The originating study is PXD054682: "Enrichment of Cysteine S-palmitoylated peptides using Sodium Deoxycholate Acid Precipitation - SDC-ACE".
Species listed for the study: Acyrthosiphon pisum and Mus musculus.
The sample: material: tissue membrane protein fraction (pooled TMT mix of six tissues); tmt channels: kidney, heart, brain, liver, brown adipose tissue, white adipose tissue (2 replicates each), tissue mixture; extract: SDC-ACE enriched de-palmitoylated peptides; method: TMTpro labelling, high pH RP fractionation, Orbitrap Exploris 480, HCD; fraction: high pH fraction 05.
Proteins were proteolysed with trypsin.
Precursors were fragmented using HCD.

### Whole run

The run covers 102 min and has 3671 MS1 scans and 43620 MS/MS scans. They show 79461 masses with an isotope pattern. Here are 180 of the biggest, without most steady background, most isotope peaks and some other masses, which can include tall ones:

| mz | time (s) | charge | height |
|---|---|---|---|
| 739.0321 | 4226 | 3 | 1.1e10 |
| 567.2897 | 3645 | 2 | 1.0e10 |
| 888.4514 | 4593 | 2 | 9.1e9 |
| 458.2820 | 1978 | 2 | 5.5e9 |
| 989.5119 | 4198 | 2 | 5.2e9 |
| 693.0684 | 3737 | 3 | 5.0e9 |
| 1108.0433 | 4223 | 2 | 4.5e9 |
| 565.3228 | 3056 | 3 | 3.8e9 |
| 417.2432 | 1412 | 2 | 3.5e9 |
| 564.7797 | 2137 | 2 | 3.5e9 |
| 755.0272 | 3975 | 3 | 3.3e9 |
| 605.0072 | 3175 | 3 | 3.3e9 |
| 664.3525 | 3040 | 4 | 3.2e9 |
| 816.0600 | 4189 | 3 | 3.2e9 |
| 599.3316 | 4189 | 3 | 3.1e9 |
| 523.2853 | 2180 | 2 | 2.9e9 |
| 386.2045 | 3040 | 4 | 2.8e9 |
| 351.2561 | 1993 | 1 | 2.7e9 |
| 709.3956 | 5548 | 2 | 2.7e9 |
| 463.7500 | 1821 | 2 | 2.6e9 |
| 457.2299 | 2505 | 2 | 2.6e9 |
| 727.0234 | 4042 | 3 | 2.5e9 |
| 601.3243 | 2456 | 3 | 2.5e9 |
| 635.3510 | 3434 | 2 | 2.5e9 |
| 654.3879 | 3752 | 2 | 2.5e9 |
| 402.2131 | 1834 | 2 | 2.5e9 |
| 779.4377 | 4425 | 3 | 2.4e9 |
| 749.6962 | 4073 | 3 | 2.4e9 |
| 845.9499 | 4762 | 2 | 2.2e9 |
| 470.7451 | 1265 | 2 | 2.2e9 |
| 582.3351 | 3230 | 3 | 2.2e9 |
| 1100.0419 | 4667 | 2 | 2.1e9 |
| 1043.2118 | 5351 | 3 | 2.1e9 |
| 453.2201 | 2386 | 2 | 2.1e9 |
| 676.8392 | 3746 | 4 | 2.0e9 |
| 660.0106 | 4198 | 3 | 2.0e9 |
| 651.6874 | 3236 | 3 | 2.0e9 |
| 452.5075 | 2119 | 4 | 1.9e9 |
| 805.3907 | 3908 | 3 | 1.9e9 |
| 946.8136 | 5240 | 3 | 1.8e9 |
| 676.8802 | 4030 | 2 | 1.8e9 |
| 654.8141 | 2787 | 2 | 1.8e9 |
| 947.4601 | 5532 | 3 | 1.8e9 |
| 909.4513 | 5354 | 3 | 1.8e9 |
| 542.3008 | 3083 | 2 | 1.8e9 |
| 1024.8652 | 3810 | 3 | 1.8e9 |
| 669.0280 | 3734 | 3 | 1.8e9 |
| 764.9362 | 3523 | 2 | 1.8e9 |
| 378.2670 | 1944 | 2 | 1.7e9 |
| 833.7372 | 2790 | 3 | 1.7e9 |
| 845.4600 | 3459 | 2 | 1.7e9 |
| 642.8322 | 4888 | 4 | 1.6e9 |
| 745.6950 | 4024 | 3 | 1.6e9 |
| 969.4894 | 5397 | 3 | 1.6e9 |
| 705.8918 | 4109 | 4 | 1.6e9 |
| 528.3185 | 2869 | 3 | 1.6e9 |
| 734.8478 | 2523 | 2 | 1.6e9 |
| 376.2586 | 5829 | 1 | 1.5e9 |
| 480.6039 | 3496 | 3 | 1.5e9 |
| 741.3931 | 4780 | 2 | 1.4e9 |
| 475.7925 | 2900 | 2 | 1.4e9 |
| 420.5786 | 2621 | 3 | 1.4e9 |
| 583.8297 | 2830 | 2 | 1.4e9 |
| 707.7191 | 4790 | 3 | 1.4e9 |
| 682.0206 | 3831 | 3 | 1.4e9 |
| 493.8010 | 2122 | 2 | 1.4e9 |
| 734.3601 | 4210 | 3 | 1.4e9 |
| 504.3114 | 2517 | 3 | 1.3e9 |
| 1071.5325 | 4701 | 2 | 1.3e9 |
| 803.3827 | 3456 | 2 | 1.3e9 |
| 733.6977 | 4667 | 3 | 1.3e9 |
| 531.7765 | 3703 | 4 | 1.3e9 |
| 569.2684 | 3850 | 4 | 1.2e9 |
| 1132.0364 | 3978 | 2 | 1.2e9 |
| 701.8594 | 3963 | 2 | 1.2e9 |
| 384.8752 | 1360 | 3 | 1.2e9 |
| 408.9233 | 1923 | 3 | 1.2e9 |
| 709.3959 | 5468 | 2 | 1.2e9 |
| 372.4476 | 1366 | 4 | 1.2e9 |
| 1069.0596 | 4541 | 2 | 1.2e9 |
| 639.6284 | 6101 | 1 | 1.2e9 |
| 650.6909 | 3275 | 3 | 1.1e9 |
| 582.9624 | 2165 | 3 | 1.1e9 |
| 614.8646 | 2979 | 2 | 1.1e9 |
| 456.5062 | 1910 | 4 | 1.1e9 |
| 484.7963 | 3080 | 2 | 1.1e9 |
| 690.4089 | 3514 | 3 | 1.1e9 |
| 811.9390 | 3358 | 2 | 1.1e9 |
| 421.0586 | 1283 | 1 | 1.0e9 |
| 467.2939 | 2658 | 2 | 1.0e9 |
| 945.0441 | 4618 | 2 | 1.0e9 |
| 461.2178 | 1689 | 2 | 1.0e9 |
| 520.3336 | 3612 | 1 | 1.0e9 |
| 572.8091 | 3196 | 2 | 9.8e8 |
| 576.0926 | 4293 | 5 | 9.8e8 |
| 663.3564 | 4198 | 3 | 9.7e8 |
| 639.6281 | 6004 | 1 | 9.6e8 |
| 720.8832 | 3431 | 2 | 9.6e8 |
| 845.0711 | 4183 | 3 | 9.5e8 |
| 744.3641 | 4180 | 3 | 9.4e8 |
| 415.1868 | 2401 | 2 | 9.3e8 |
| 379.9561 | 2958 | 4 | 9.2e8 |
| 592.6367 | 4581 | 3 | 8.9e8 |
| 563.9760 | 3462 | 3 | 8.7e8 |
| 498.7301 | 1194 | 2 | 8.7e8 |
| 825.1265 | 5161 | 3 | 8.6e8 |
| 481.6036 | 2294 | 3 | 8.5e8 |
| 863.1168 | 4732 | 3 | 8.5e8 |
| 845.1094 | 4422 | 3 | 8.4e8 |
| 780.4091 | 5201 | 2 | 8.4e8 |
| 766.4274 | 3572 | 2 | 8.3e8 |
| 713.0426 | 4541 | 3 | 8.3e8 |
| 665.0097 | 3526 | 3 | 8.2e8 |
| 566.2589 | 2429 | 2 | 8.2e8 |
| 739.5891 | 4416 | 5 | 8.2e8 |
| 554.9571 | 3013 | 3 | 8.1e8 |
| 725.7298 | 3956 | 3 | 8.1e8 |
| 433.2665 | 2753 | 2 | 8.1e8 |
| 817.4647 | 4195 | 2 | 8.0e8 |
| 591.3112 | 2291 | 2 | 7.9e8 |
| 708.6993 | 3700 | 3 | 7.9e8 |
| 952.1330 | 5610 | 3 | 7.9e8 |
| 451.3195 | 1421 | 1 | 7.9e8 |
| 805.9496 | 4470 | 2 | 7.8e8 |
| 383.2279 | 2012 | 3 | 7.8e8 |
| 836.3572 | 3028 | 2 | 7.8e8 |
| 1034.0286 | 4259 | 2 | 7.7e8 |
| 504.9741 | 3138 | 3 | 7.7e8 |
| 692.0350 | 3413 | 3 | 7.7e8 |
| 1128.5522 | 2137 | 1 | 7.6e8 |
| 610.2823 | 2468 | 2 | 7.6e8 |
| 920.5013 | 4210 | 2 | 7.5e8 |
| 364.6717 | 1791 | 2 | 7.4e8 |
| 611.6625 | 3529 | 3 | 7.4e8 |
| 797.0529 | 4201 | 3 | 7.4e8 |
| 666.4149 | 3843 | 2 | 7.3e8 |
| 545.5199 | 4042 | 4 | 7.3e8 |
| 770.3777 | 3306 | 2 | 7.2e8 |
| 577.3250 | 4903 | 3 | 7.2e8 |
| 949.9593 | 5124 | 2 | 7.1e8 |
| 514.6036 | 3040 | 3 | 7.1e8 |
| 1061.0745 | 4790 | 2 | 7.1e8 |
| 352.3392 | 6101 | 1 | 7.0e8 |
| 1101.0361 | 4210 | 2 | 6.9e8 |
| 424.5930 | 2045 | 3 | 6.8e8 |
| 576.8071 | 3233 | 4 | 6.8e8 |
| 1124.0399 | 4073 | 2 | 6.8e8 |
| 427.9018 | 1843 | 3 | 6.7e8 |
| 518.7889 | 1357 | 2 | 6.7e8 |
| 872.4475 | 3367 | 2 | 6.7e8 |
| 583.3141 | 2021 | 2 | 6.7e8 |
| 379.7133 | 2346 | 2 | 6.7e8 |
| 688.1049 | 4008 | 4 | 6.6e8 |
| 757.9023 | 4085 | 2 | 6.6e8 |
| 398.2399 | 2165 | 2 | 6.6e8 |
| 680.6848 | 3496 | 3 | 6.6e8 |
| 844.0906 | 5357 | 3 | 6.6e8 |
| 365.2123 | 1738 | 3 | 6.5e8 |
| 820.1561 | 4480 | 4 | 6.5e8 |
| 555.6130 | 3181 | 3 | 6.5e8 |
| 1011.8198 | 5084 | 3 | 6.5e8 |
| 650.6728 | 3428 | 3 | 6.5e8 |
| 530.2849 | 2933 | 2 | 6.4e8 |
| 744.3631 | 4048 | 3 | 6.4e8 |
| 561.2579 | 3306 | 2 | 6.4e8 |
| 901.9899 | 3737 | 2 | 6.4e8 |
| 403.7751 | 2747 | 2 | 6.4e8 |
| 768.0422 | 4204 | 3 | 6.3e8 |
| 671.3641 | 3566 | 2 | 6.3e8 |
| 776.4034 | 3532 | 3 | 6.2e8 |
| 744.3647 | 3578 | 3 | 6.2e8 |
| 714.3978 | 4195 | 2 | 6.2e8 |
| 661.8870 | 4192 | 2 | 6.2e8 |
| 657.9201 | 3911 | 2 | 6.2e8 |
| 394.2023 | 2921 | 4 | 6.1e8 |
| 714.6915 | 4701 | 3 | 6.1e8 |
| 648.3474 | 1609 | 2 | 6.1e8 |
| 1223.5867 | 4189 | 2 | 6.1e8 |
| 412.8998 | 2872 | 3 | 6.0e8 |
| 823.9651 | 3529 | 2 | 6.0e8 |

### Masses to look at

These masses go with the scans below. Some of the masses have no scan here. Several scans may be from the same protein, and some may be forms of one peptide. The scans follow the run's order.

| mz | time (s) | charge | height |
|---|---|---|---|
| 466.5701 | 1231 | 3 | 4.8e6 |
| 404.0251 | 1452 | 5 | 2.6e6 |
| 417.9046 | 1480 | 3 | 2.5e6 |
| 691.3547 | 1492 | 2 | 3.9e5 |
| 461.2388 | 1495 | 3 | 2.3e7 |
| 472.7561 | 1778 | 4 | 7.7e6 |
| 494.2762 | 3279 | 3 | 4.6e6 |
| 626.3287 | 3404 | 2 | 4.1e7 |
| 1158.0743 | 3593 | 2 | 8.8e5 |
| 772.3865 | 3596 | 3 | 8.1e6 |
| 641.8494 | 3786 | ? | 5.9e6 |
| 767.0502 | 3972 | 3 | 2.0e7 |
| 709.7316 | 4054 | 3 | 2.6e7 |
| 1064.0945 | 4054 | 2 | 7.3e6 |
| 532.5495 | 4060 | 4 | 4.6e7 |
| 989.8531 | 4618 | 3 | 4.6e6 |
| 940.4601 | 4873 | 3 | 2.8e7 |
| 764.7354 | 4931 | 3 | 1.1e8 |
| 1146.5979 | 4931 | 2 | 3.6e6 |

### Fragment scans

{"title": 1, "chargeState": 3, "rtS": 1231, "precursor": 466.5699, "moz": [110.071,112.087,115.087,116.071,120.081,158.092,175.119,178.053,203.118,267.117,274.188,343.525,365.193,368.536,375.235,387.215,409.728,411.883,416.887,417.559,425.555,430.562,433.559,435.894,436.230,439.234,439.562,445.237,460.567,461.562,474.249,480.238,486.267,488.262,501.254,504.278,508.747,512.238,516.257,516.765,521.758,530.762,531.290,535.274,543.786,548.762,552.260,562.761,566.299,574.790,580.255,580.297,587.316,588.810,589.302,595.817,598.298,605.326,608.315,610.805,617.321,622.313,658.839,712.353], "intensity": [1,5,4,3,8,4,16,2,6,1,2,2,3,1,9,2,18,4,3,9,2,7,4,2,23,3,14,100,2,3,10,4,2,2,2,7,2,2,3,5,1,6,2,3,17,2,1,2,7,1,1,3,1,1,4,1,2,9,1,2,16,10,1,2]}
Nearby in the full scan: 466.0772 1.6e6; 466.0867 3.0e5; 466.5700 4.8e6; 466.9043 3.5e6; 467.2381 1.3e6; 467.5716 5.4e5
Assigned peaks: y1+ at 175.119 | y2+ at 274.188 | y3+ at 375.235 | y4+ at 504.278 | y5+ at 605.326 | y7++ at 409.728 | y8++ at 474.249 | y9+++ at 368.536 | y10+++ at 417.559 | b4+ at 580.255 | b8++ at 512.238 | b9++ at 562.761 | y1-NH3+ at 158.092 | y4-H2O+ at 486.267 | y5-H2O+ at 587.316 | y9-NH3++ at 543.786 | y10-NH3++ at 617.321 | b3-CH4SO+ at 387.215 | b4-CH4SO+ at 516.257 | a2+ at 267.117 | a4+ at 552.260 | precursor-CH4SO+++ at 445.237 | precursor-H2O+++ at 460.567 | imm. R-NH3 at 112.087 | imm. F at 120.081
First choice: M[Oxidation]FREGRTETVR
ID confidence: 99%

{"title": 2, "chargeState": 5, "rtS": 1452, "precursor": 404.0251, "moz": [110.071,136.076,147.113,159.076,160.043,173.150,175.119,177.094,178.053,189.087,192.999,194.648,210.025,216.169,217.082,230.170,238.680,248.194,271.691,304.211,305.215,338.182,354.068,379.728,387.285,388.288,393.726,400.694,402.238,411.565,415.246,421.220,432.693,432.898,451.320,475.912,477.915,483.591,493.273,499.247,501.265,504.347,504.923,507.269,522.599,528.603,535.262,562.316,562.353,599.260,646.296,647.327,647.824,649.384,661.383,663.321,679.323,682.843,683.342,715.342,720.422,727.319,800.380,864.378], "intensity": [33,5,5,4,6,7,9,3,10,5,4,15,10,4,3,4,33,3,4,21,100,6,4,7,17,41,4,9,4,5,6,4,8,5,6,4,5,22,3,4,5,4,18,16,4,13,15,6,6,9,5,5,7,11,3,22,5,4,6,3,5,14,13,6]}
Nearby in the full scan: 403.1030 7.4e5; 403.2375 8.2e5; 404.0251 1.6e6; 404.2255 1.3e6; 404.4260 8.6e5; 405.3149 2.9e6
Assigned peaks: y1+ at 175.119 | y2+ at 338.182 | y4+ at 599.260 | y5+ at 727.319 | y6+ at 864.378 | y6++ at 432.693 | y7+++ at 432.898 | y8+++ at 475.912 | y9+++ at 504.923 | y10+++ at 528.603 | b2+ at 504.347 | b4+ at 720.422 | y3-CH4SO+ at 421.220 | y4-CH4SO+ at 535.262 | y5-CH4SO+ at 663.321 | y6-CH4SO+ at 800.380 | y6-CH4SO++ at 400.694 | internal SEK[TMTpro] at 649.384 | imm. H at 110.071 | imm. Y at 136.076 | intact tag at 305.215
First choice: K[TMTpro]ASEK[TMTpro]HQNM[Oxidation]YR
ID confidence: 75%
Competing matches: [TMTpro]-KASEK[TMTpro]HQNM[Oxidation]YR (25%)
The site of the modification is ambiguous.

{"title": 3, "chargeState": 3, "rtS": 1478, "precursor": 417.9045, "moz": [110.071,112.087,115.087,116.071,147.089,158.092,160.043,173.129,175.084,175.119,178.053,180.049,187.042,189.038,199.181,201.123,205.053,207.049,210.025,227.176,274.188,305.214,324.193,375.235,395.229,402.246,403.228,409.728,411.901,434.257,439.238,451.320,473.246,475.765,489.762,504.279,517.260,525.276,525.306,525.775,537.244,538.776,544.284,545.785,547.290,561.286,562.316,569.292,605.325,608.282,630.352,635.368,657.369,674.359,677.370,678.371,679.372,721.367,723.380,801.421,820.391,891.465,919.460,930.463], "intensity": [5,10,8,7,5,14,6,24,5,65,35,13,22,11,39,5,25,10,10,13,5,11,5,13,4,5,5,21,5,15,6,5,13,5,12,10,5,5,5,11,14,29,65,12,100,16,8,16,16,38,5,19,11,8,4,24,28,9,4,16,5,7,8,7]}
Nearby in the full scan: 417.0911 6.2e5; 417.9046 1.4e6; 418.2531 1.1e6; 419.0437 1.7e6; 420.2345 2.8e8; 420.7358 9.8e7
Compared with scan 1, this peptide measures about 146.00 Da lighter. Shared peaks include scan 1's y1+, y2+, y3+, y4+, y5+ and y7++. Shifted by that mass, divided by the ion's charge: scan 1's b4+ to 434.257 (b1+ here), b8++ to 439.238 (b5++ here), b9++ to 489.762 (b6++ here).
Assigned peaks: y1+ at 175.119 | y2+ at 274.188 | y3+ at 375.235 | y4+ at 504.279 | y5+ at 605.325 | y7++ at 409.728 | b1+ at 434.257 | b3++ at 324.193 | b5++ at 439.238 | b6++ at 489.762 | y1-NH3+ at 158.092 | y7-NH3+ at 801.421 | b3-NH3+ at 630.352 | precursor-H2O+++ at 411.901 | imm. R-NH3 at 112.087 | intact tag at 305.214
First choice: [TMTpro]-EGRTETVR
ID confidence: 99%

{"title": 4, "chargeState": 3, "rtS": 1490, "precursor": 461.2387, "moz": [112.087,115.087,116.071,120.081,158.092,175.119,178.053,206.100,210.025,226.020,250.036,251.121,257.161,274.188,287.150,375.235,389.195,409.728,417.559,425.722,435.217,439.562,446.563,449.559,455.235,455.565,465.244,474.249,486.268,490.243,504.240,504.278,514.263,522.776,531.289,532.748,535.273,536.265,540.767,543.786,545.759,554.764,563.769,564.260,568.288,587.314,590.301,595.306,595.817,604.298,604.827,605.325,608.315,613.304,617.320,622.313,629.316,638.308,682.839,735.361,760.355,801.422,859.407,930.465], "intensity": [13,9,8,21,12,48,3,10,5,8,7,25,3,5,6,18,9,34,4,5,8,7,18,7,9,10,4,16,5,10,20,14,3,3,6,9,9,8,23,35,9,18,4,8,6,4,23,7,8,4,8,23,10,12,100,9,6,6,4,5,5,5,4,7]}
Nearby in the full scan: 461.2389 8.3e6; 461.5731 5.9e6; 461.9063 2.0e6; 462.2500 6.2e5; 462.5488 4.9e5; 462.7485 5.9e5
Relative to scan 1, this peptide measures about 15.99 Da lighter. The peaks in common include scan 1's y1+, y2+, y3+, y4+, y5+, y7++, y8++ and y10+++. Shifted by that mass, divided by the ion's charge: that scan's b4+ to 564.260, b8++ to 504.240, b9++ to 554.764.
Assigned peaks: y1+ at 175.119 | y2+ at 274.188 | y3+ at 375.235 | y4+ at 504.278 | y5+ at 605.325 | y7++ at 409.728 | y8++ at 474.249 | y10+++ at 417.559 | b3+ at 435.217 | b4+ at 564.260 | b6++ at 389.195 | b8++ at 504.240 | b9++ at 554.764 | b10++ at 604.298 | y1-NH3+ at 158.092 | y2-NH3+ at 257.161 | y4-H2O+ at 486.268 | y5-H2O+ at 587.314 | y7-NH3+ at 801.422 | y8-NH3+ at 930.465 | y8-H2O++ at 465.244 | y9-NH3++ at 543.786 | y10-NH3++ at 617.320 | b6-NH3+ at 760.355 | b9-H2O++ at 545.759 | a2+ at 251.121 | a4+ at 536.265 | precursor-H2O+++ at 455.235 | precursor-NH3+++ at 455.565 | internal FREG at 490.243 | imm. R-NH3 at 112.087 | imm. F at 120.081
First choice: MFREGRTETVR
ID confidence: 99%

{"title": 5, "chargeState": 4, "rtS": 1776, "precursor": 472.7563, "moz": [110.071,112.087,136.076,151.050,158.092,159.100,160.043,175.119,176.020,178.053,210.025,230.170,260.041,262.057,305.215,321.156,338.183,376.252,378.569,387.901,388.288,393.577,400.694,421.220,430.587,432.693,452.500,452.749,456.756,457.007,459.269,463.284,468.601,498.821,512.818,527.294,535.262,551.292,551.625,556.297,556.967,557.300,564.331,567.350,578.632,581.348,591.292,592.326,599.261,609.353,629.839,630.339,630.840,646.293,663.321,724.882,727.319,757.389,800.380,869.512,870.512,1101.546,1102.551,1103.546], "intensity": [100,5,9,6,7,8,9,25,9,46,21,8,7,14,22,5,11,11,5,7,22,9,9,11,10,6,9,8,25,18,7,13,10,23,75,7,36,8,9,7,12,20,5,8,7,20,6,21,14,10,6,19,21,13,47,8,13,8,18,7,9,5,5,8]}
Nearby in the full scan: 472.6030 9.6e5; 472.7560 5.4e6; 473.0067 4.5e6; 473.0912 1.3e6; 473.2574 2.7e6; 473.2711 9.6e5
Assigned peaks: y1+ at 175.119 | y2+ at 338.183 | y4+ at 599.261 | y5+ at 727.319 | y6++ at 432.693 | b1+ at 376.252 | b2+ at 463.284 | b3+ at 592.326 | b4++ at 512.818 | b5++ at 581.348 | b5+++ at 387.901 | b6+++ at 430.587 | b7+++ at 468.601 | y1-NH3+ at 158.092 | y2-NH3+ at 321.156 | y3-CH4SO+ at 421.220 | y4-CH4SO+ at 535.262 | y5-CH4SO+ at 663.321 | y6-CH4SO+ at 800.380 | y6-CH4SO++ at 400.694 | a3+ at 564.331 | precursor-CH4SO++++ at 456.756 | imm. H at 110.071 | imm. R-NH3 at 112.087 | imm. Y at 136.076 | intact tag at 305.215 | precursor-CH4SO++++ iso1 at 457.007
First choice: [TMTpro]-ASEK[TMTpro]HQNM[Oxidation]YR
ID confidence: 99%

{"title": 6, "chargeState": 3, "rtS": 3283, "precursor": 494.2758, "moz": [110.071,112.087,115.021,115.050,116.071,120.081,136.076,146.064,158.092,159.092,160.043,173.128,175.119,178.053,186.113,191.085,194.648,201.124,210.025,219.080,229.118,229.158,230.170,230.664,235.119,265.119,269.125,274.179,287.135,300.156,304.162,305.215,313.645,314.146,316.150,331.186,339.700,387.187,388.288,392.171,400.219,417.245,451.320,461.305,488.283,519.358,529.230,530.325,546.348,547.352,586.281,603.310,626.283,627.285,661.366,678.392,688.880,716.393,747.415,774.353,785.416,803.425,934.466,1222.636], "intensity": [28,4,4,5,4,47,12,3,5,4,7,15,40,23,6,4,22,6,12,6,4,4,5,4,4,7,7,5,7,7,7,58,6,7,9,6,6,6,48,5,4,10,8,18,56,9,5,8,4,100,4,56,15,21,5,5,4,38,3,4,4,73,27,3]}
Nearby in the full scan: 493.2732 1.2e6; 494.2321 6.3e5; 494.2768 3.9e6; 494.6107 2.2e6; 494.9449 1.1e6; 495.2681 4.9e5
Assigned peaks: y1+ at 175.119 | y2+ at 304.162 | y3+ at 417.245 | y4+ at 488.283 | y5+ at 603.310 | y6+ at 716.393 | y7+ at 803.425 | y8+ at 934.466 | b2+ at 547.352 | b2++ at 274.179 | b3+ at 678.392 | b3++ at 339.700 | y1-NH3+ at 158.092 | y2-NH3+ at 287.135 | y3-NH3+ at 400.219 | y5-NH3+ at 586.281 | y7-H2O+ at 785.416 | b2-NH3+ at 530.325 | b3-NH3+ at 661.366 | b3-NH3++ at 331.186 | b4-H2O+ at 747.415 | a2+ at 519.358 | internal SL-CO at 173.128 | internal MS-CO at 191.085 | internal SL at 201.124 | internal MS at 219.080 | internal LD at 229.118 | internal LDA at 300.156 | internal SLD at 316.150 | internal SLDA at 387.187 | imm. R-NH3 at 112.087 | intact tag at 305.215
First choice: NK[TMTpro]MSLDAIER
ID confidence: 99%

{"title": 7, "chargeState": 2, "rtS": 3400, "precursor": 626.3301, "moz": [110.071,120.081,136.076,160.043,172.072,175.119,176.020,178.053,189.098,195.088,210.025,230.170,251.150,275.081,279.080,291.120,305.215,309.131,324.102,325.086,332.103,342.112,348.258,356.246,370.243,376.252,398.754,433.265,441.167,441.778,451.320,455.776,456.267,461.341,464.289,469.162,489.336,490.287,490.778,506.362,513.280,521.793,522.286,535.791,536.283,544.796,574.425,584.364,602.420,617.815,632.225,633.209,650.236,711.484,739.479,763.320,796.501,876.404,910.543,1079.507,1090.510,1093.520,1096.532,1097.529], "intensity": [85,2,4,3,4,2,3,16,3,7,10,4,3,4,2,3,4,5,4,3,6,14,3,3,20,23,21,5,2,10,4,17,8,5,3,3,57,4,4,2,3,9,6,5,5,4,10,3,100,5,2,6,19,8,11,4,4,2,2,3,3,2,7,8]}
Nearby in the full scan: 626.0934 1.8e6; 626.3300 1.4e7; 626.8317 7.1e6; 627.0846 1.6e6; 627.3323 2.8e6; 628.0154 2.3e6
Assigned peaks: y2+ at 342.112 | y5+ at 650.236 | y6+ at 763.320 | y7+ at 876.404 | b1+ at 376.252 | b2+ at 489.336 | b3+ at 602.420 | b4+ at 739.479 | b4++ at 370.243 | b5+ at 796.501 | b5++ at 398.754 | b6+ at 910.543 | b6++ at 455.776 | b7++ at 535.791 | y2-H2O+ at 324.102 | y5-NH3+ at 633.209 | a1+ at 348.258 | a2+ at 461.341 | a3+ at 574.425 | a4+ at 711.484 | precursor-NH3++ at 617.815 | internal GN at 172.072 | internal HG at 195.088 | internal LH at 251.150 | internal NC[Carbamidomethyl] at 275.081 | internal HGN at 309.131 | internal GNC[Carbamidomethyl] at 332.103 | internal HGNC[Carbamidomethyl] at 469.162 | imm. H at 110.071 | imm. Y at 136.076 | intact tag at 305.215
First choice: [TMTpro]-ALLHGNC[Carbamidomethyl]Y
ID confidence: 99%

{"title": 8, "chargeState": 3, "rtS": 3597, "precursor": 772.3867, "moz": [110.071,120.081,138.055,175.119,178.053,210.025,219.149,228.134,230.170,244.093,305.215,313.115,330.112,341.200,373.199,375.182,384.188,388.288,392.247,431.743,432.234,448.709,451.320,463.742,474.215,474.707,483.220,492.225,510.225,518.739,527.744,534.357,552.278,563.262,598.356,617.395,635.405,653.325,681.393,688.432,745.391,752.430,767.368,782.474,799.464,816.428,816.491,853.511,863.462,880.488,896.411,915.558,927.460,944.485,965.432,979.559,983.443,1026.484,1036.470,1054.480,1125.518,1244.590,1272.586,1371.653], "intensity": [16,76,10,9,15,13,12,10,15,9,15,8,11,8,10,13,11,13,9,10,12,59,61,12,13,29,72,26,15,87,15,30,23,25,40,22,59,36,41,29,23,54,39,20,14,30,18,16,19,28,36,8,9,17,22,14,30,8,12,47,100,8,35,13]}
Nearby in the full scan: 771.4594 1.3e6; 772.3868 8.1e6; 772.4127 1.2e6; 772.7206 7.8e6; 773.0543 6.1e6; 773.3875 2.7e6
Assigned peaks: y1+ at 451.320 | y2+ at 598.356 | y3+ at 745.391 | y3++ at 373.199 | y4+ at 816.428 | y5+ at 944.485 | b1+ at 392.247 | b2+ at 552.278 | b3+ at 653.325 | b4+ at 767.368 | b5+ at 896.411 | b6+ at 983.443 | b7+ at 1054.480 | b8+ at 1125.518 | b9+ at 1272.586 | b10+ at 1371.653 | y2-CH4SO+ at 534.357 | y3-CH4SO+ at 681.393 | y3-CH4SO++ at 341.200 | y4-CH4SO+ at 752.430 | y5-CH4SO+ at 880.488 | y5-NH3+ at 927.460 | y6-CH4SO+ at 979.559 | b6-H2O+ at 965.432 | b7-H2O+ at 1036.470 | a7+ at 1026.484 | a9+ at 1244.590 | internal VQ at 228.134 | internal NE at 244.093 | imm. F at 120.081 | intact tag at 305.215
First choice: [TMTpro]-SC[Carbamidomethyl]TNESAAFVQAM[Oxidation]M[Oxidation]K[TMTpro]
ID confidence: 99%

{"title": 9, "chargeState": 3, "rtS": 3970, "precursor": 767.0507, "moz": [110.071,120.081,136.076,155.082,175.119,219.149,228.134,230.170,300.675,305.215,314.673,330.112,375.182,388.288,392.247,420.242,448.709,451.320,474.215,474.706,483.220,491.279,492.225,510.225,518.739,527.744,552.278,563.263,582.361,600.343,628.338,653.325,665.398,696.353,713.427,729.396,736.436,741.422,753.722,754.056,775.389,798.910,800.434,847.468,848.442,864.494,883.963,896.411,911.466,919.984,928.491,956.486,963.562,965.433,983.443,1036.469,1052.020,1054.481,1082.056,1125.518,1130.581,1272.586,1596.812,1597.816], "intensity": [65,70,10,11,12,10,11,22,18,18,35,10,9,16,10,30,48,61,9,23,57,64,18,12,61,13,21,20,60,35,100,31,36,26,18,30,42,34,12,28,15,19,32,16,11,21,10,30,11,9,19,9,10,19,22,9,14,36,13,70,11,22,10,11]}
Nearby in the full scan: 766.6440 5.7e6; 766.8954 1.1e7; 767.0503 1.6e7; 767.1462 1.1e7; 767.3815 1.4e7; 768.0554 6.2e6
Compared with scan 8, this peptide measures about 16.01 Da lighter. The peaks in common include that scan's b2+, b3+, b5+, b6+, b7+, b8+, b9+ and y1+. Shifted by that mass: scan 8's y2+ to 582.361, y3+ to 729.396, y4+ to 800.434, y5+ to 928.491.
Assigned peaks: y1+ at 451.320 | y2+ at 582.361 | y3+ at 729.396 | y4+ at 800.434 | y5+ at 928.491 | b1+ at 392.247 | b2+ at 552.278 | b3+ at 653.325 | b5+ at 896.411 | b6+ at 983.443 | b7+ at 1054.481 | b8+ at 1125.518 | b9+ at 1272.586 | y3-CH4SO+ at 665.398 | y4-CH4SO+ at 736.436 | y5-CH4SO+ at 864.494 | y5-NH3+ at 911.466 | y6-CH4SO+ at 963.562 | b6-H2O+ at 965.433 | b7-H2O+ at 1036.469 | imm. F at 120.081 | intact tag at 305.215
First choice: [TMTpro]-SC[Carbamidomethyl]TNESAAFVQAM[Oxidation]MK[TMTpro]
ID confidence: 98%

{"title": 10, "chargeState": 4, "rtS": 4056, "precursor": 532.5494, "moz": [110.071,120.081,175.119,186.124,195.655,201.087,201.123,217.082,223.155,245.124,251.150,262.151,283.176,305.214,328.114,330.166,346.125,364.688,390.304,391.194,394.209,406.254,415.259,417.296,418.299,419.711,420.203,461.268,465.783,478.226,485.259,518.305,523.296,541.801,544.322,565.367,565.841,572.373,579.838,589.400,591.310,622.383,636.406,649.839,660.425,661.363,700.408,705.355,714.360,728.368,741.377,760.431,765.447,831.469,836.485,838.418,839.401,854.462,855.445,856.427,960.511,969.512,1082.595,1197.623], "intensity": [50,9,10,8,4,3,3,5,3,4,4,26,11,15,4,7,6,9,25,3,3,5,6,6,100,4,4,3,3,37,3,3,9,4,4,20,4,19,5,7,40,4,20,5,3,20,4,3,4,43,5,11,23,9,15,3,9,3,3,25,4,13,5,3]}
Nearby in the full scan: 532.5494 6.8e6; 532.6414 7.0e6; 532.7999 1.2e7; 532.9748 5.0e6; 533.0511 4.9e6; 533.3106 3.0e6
Assigned peaks: y1+ at 175.119 | y2+ at 262.151 | y3+ at 391.194 | y4+ at 478.226 | y5+ at 591.310 | y6+ at 728.368 | y6++ at 364.688 | y7+ at 856.427 | y8+ at 969.512 | y8++ at 485.259 | y9+ at 1082.595 | y9++ at 541.801 | y10+ at 1197.623 | y11++ at 649.839 | y12++ at 714.360 | b5++ at 415.259 | b6++ at 465.783 | b7++ at 523.296 | b8++ at 579.838 | b10++ at 700.408 | y2-NH3+ at 245.124 | y7-H2O+ at 838.418 | y7-NH3+ at 839.401 | y7-H2O++ at 419.711 | y7-NH3++ at 420.203 | y12-H2O++ at 705.355 | b5-H2O++ at 406.254 | b11-NH3++ at 760.431 | internal LS at 201.123 | internal TD at 217.082 | internal HL-CO at 223.155 | internal HL at 251.150 | internal ETD-H2O at 328.114 | internal TDL at 330.166 | internal ETD at 346.125 | imm. H at 110.071 | intact tag at 305.214
First choice: IPGK[TMTpro]ETDLLQHLSESR
ID confidence: 99%

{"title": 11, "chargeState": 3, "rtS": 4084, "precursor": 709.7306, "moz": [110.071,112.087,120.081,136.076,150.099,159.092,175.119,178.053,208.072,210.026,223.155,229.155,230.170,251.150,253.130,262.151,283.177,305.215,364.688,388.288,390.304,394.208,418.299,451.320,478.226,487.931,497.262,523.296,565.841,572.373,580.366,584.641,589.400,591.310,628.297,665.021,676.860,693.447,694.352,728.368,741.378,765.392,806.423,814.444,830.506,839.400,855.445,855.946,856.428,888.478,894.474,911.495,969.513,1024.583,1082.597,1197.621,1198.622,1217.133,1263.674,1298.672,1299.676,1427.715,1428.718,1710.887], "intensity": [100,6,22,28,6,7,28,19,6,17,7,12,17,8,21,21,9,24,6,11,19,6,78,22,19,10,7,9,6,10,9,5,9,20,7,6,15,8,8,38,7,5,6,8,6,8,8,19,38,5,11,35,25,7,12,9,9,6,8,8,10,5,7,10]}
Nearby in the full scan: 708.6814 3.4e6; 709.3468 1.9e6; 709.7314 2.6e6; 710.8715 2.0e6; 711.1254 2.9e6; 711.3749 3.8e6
Same neutral mass as scan 10, at another charge and at about the same time. The peaks in common include scan 10's y4+, y5+, y6+, y6++, y7+, y8+, y9+ and y10+.
Assigned peaks: y1+ at 175.119 | y2+ at 262.151 | y4+ at 478.226 | y5+ at 591.310 | y6+ at 728.368 | y6++ at 364.688 | y7+ at 856.428 | y8+ at 969.513 | y9+ at 1082.597 | y10+ at 1197.621 | y11+ at 1298.672 | y12+ at 1427.715 | b7++ at 523.296 | y7-NH3+ at 839.400 | imm. H at 110.071 | imm. R-NH3 at 112.087 | intact tag at 305.215 | y10+ iso1 at 1198.622 | y11+ iso1 at 1299.676 | y12+ iso1 at 1428.718
First choice: IPGK[TMTpro]ETDLLQHLSESR
ID confidence: 99%

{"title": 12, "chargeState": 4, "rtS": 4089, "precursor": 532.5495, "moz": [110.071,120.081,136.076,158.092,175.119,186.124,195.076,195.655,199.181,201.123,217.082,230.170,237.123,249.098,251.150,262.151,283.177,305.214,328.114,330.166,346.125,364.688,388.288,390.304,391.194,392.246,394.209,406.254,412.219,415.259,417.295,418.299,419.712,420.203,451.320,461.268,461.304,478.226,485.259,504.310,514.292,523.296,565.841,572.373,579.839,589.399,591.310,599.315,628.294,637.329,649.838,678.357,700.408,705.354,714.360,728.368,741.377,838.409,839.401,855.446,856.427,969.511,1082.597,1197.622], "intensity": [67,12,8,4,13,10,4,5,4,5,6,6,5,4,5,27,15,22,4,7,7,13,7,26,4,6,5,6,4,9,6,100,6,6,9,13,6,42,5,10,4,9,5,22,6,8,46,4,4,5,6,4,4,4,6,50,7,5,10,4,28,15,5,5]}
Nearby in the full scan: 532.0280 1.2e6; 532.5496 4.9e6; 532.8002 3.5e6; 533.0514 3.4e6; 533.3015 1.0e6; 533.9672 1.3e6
Same precursor as scan 10. Shared peaks include that scan's y6++, y7+, y8+, y8++, y9+, y10+, y11++ and y12++.
Assigned peaks: y1+ at 175.119 | y2+ at 262.151 | y3+ at 391.194 | y4+ at 478.226 | y5+ at 591.310 | y6+ at 728.368 | y6++ at 364.688 | y7+ at 856.427 | y8+ at 969.511 | y8++ at 485.259 | y9+ at 1082.597 | y10+ at 1197.622 | y10++ at 599.315 | y11++ at 649.838 | y12++ at 714.360 | b5++ at 415.259 | b7++ at 523.296 | b8++ at 579.839 | b10++ at 700.408 | y1-NH3+ at 158.092 | y7-H2O+ at 838.409 | y7-NH3+ at 839.401 | y7-H2O++ at 419.712 | y7-NH3++ at 420.203 | y12-H2O++ at 705.354 | b5-H2O++ at 406.254 | b7-H2O++ at 514.292 | internal LS at 201.123 | internal TD at 217.082 | internal HL at 251.150 | internal ETD-H2O at 328.114 | internal TDL at 330.166 | internal ETD at 346.125 | imm. H at 110.071 | intact tag at 305.214
First choice: IPGK[TMTpro]ETDLLQHLSESR
ID confidence: 99%

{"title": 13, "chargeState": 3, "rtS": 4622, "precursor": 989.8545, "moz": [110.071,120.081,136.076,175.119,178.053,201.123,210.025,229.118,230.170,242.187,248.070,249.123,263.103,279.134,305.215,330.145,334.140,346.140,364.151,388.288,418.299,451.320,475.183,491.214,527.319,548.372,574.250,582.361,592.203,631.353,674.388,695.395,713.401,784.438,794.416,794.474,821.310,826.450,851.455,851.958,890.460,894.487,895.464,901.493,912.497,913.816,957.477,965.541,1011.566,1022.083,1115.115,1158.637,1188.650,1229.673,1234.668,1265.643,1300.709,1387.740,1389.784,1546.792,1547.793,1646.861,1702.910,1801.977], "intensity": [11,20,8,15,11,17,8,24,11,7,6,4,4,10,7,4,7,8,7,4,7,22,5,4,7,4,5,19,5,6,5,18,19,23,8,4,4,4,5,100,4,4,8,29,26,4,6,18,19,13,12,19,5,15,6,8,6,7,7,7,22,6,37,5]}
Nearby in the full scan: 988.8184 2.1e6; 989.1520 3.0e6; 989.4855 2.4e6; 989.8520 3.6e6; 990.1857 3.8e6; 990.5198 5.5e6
Assigned peaks: y1+ at 175.119 | b4+ at 713.401 | b6+ at 912.497 | b7+ at 1011.566 | b9+ at 1229.673 | b4-H2O+ at 695.395 | b6-H2O+ at 894.487 | b6-NH3+ at 895.464 | b23-H2O++ at 1387.740 | imm. H at 110.071 | imm. F at 120.081
First choice: [TMTpro]-AEAHQAVAFQFTVTPDGVDFRLSR with an M+1 precursor
ID confidence: 60%
Competing matches: something else (40%)

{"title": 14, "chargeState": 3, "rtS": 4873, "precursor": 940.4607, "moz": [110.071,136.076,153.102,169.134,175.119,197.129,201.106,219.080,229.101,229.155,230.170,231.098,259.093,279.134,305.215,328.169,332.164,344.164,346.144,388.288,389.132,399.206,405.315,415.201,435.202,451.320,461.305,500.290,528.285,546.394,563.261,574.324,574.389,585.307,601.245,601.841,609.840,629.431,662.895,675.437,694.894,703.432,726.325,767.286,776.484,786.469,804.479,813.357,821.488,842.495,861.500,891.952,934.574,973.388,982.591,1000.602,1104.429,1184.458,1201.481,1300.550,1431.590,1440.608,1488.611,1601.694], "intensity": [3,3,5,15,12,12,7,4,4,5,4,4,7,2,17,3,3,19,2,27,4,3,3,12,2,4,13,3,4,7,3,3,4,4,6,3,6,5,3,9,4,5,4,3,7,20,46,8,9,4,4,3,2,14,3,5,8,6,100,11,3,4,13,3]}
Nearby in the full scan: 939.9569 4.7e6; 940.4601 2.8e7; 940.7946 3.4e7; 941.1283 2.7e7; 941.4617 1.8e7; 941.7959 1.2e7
Assigned peaks: y1+ at 175.119 | y3+ at 435.202 | y4+ at 563.261 | y5+ at 726.325 | y6+ at 813.357 | y7+ at 973.388 | y8+ at 1104.429 | y9+ at 1201.481 | y9++ at 601.245 | y10+ at 1300.550 | y11+ at 1431.590 | y12+ at 1488.611 | y13+ at 1601.694 | b2+ at 259.093 | b4+ at 804.479 | b6+ at 1000.602 | b7++ at 574.324 | b8++ at 609.840 | b10++ at 694.894 | y9-NH3+ at 1184.458 | b4-H2O+ at 786.469 | b6-H2O+ at 982.591 | a2+ at 231.098 | a4+ at 776.484 | internal PV-CO at 169.134 | internal PV at 197.129 | internal PM-CO at 201.106 | internal M[Oxidation]A at 219.080 | internal PM at 229.101 | internal MVP at 328.169 | internal M[Oxidation]AL at 332.164 | internal PVM[Oxidation] at 344.164 | internal PMC[Carbamidomethyl] at 389.132 | internal PVM[Oxidation]A at 415.201 | internal PVM[Oxidation]AL at 528.285 | internal IK[TMTpro] at 546.394 | internal PVM[Oxidation]ALG at 585.307 | internal K[TMTpro]PV at 629.431 | internal EIK[TMTpro] at 675.437 | internal PMC[Carbamidomethyl]SYQ at 767.286 | imm. Y at 136.076 | intact tag at 305.215
First choice: EEIK[TMTpro]PVM[Oxidation]ALGMVPMC[Carbamidomethyl]SYQMER
ID confidence: 99%

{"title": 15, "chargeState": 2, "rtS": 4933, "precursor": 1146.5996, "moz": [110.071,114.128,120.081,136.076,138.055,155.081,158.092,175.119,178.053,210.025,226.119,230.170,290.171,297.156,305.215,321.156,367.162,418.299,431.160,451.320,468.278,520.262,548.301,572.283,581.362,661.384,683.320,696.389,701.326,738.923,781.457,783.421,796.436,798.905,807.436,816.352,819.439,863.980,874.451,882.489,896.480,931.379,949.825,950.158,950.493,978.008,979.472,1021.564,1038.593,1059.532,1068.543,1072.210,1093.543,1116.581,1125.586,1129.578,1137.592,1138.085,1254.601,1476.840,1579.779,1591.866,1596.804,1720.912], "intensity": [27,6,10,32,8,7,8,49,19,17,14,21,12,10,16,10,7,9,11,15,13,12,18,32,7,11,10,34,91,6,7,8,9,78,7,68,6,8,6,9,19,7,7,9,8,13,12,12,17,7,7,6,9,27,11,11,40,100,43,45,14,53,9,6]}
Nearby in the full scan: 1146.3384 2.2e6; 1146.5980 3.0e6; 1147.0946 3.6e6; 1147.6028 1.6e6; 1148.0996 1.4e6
Assigned peaks: y1+ at 175.119 | y4+ at 572.283 | y5+ at 701.326 | y6+ at 816.352 | y7+ at 931.379 | y10+ at 1254.601 | y13+ at 1596.804 | y13++ at 798.905 | b1+ at 468.278 | b2+ at 581.362 | b3+ at 696.389 | b4+ at 783.421 | b5+ at 882.489 | b6+ at 1038.593 | b10+ at 1476.840 | b10++ at 738.923 | b11+ at 1591.866 | b11++ at 796.436 | b12+ at 1720.912 | b13++ at 896.480 | b14++ at 978.008 | b15++ at 1059.532 | y1-NH3+ at 158.092 | y2-NH3+ at 321.156 | y5-H2O+ at 683.320 | y13-NH3+ at 1579.779 | b6-NH3+ at 1021.564 | precursor-H2O++ at 1137.592 | precursor-NH3++ at 1138.085 | imm. Y at 136.076 | intact tag at 305.215
First choice: [TMTpro]-YLDSVRPLLDDEAYYR
ID confidence: 99%

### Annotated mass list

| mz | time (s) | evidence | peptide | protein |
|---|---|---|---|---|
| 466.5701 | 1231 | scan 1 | M[Oxidation]FREGRTETVR | Cpt1b |
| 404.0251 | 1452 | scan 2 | K[TMTpro]ASEK[TMTpro]HQNM[Oxidation]YR (site uncertain) | Cpt1b |
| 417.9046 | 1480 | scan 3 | [TMTpro]-EGRTETVR | Cpt1b (or a close relative) |
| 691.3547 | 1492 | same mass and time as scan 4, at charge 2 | MFREGRTETVR | Cpt1b |
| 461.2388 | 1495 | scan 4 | MFREGRTETVR | Cpt1b |
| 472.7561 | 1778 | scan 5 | [TMTpro]-ASEK[TMTpro]HQNM[Oxidation]YR | Cpt1b |
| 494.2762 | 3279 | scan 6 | NK[TMTpro]MSLDAIER | Cpt1b |
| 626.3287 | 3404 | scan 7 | [TMTpro]-ALLHGNC[Carbamidomethyl]Y | Cpt1b |
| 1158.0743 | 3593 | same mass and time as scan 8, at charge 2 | [TMTpro]-SC[Carbamidomethyl]TNESAAFVQAM[Oxidation]M[Oxidation]K[TMTpro] | Cpt1b |
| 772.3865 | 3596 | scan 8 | [TMTpro]-SC[Carbamidomethyl]TNESAAFVQAM[Oxidation]M[Oxidation]K[TMTpro] | Cpt1b |
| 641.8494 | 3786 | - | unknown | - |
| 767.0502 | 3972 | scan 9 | [TMTpro]-SC[Carbamidomethyl]TNESAAFVQAM[Oxidation]MK[TMTpro] | Cpt1b |
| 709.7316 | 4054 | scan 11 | IPGK[TMTpro]ETDLLQHLSESR | Cpt1b |
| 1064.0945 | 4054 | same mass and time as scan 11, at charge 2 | IPGK[TMTpro]ETDLLQHLSESR | Cpt1b |
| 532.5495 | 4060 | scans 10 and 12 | IPGK[TMTpro]ETDLLQHLSESR | Cpt1b |
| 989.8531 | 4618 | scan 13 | [TMTpro]-AEAHQAVAFQFTVTPDGVDFRLSR with an M+1 precursor (uncertain) | Cpt1b, if the peptide is right |
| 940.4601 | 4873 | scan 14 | EEIK[TMTpro]PVM[Oxidation]ALGMVPMC[Carbamidomethyl]SYQMER | Cpt1b |
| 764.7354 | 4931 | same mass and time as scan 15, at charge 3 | [TMTpro]-YLDSVRPLLDDEAYYR | Cpt1b |
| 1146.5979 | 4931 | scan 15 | [TMTpro]-YLDSVRPLLDDEAYYR | Cpt1b |

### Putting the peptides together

- Scans 1, 2, 3, 4, 5, 6, 7, 8, 9, 10, 11, 12, 14 and 15: 10 peptides of Carnitine O-palmitoyltransferase 1, muscle isoform (Cpt1b, Q924X2). These scans cover residues 188-203, 291-311, 318-333, 405-414, 442-449, 596-621 and 635-645 of its 772 residues. 1 of the peptides could also come from a close relative. Scan 13 may belong here too.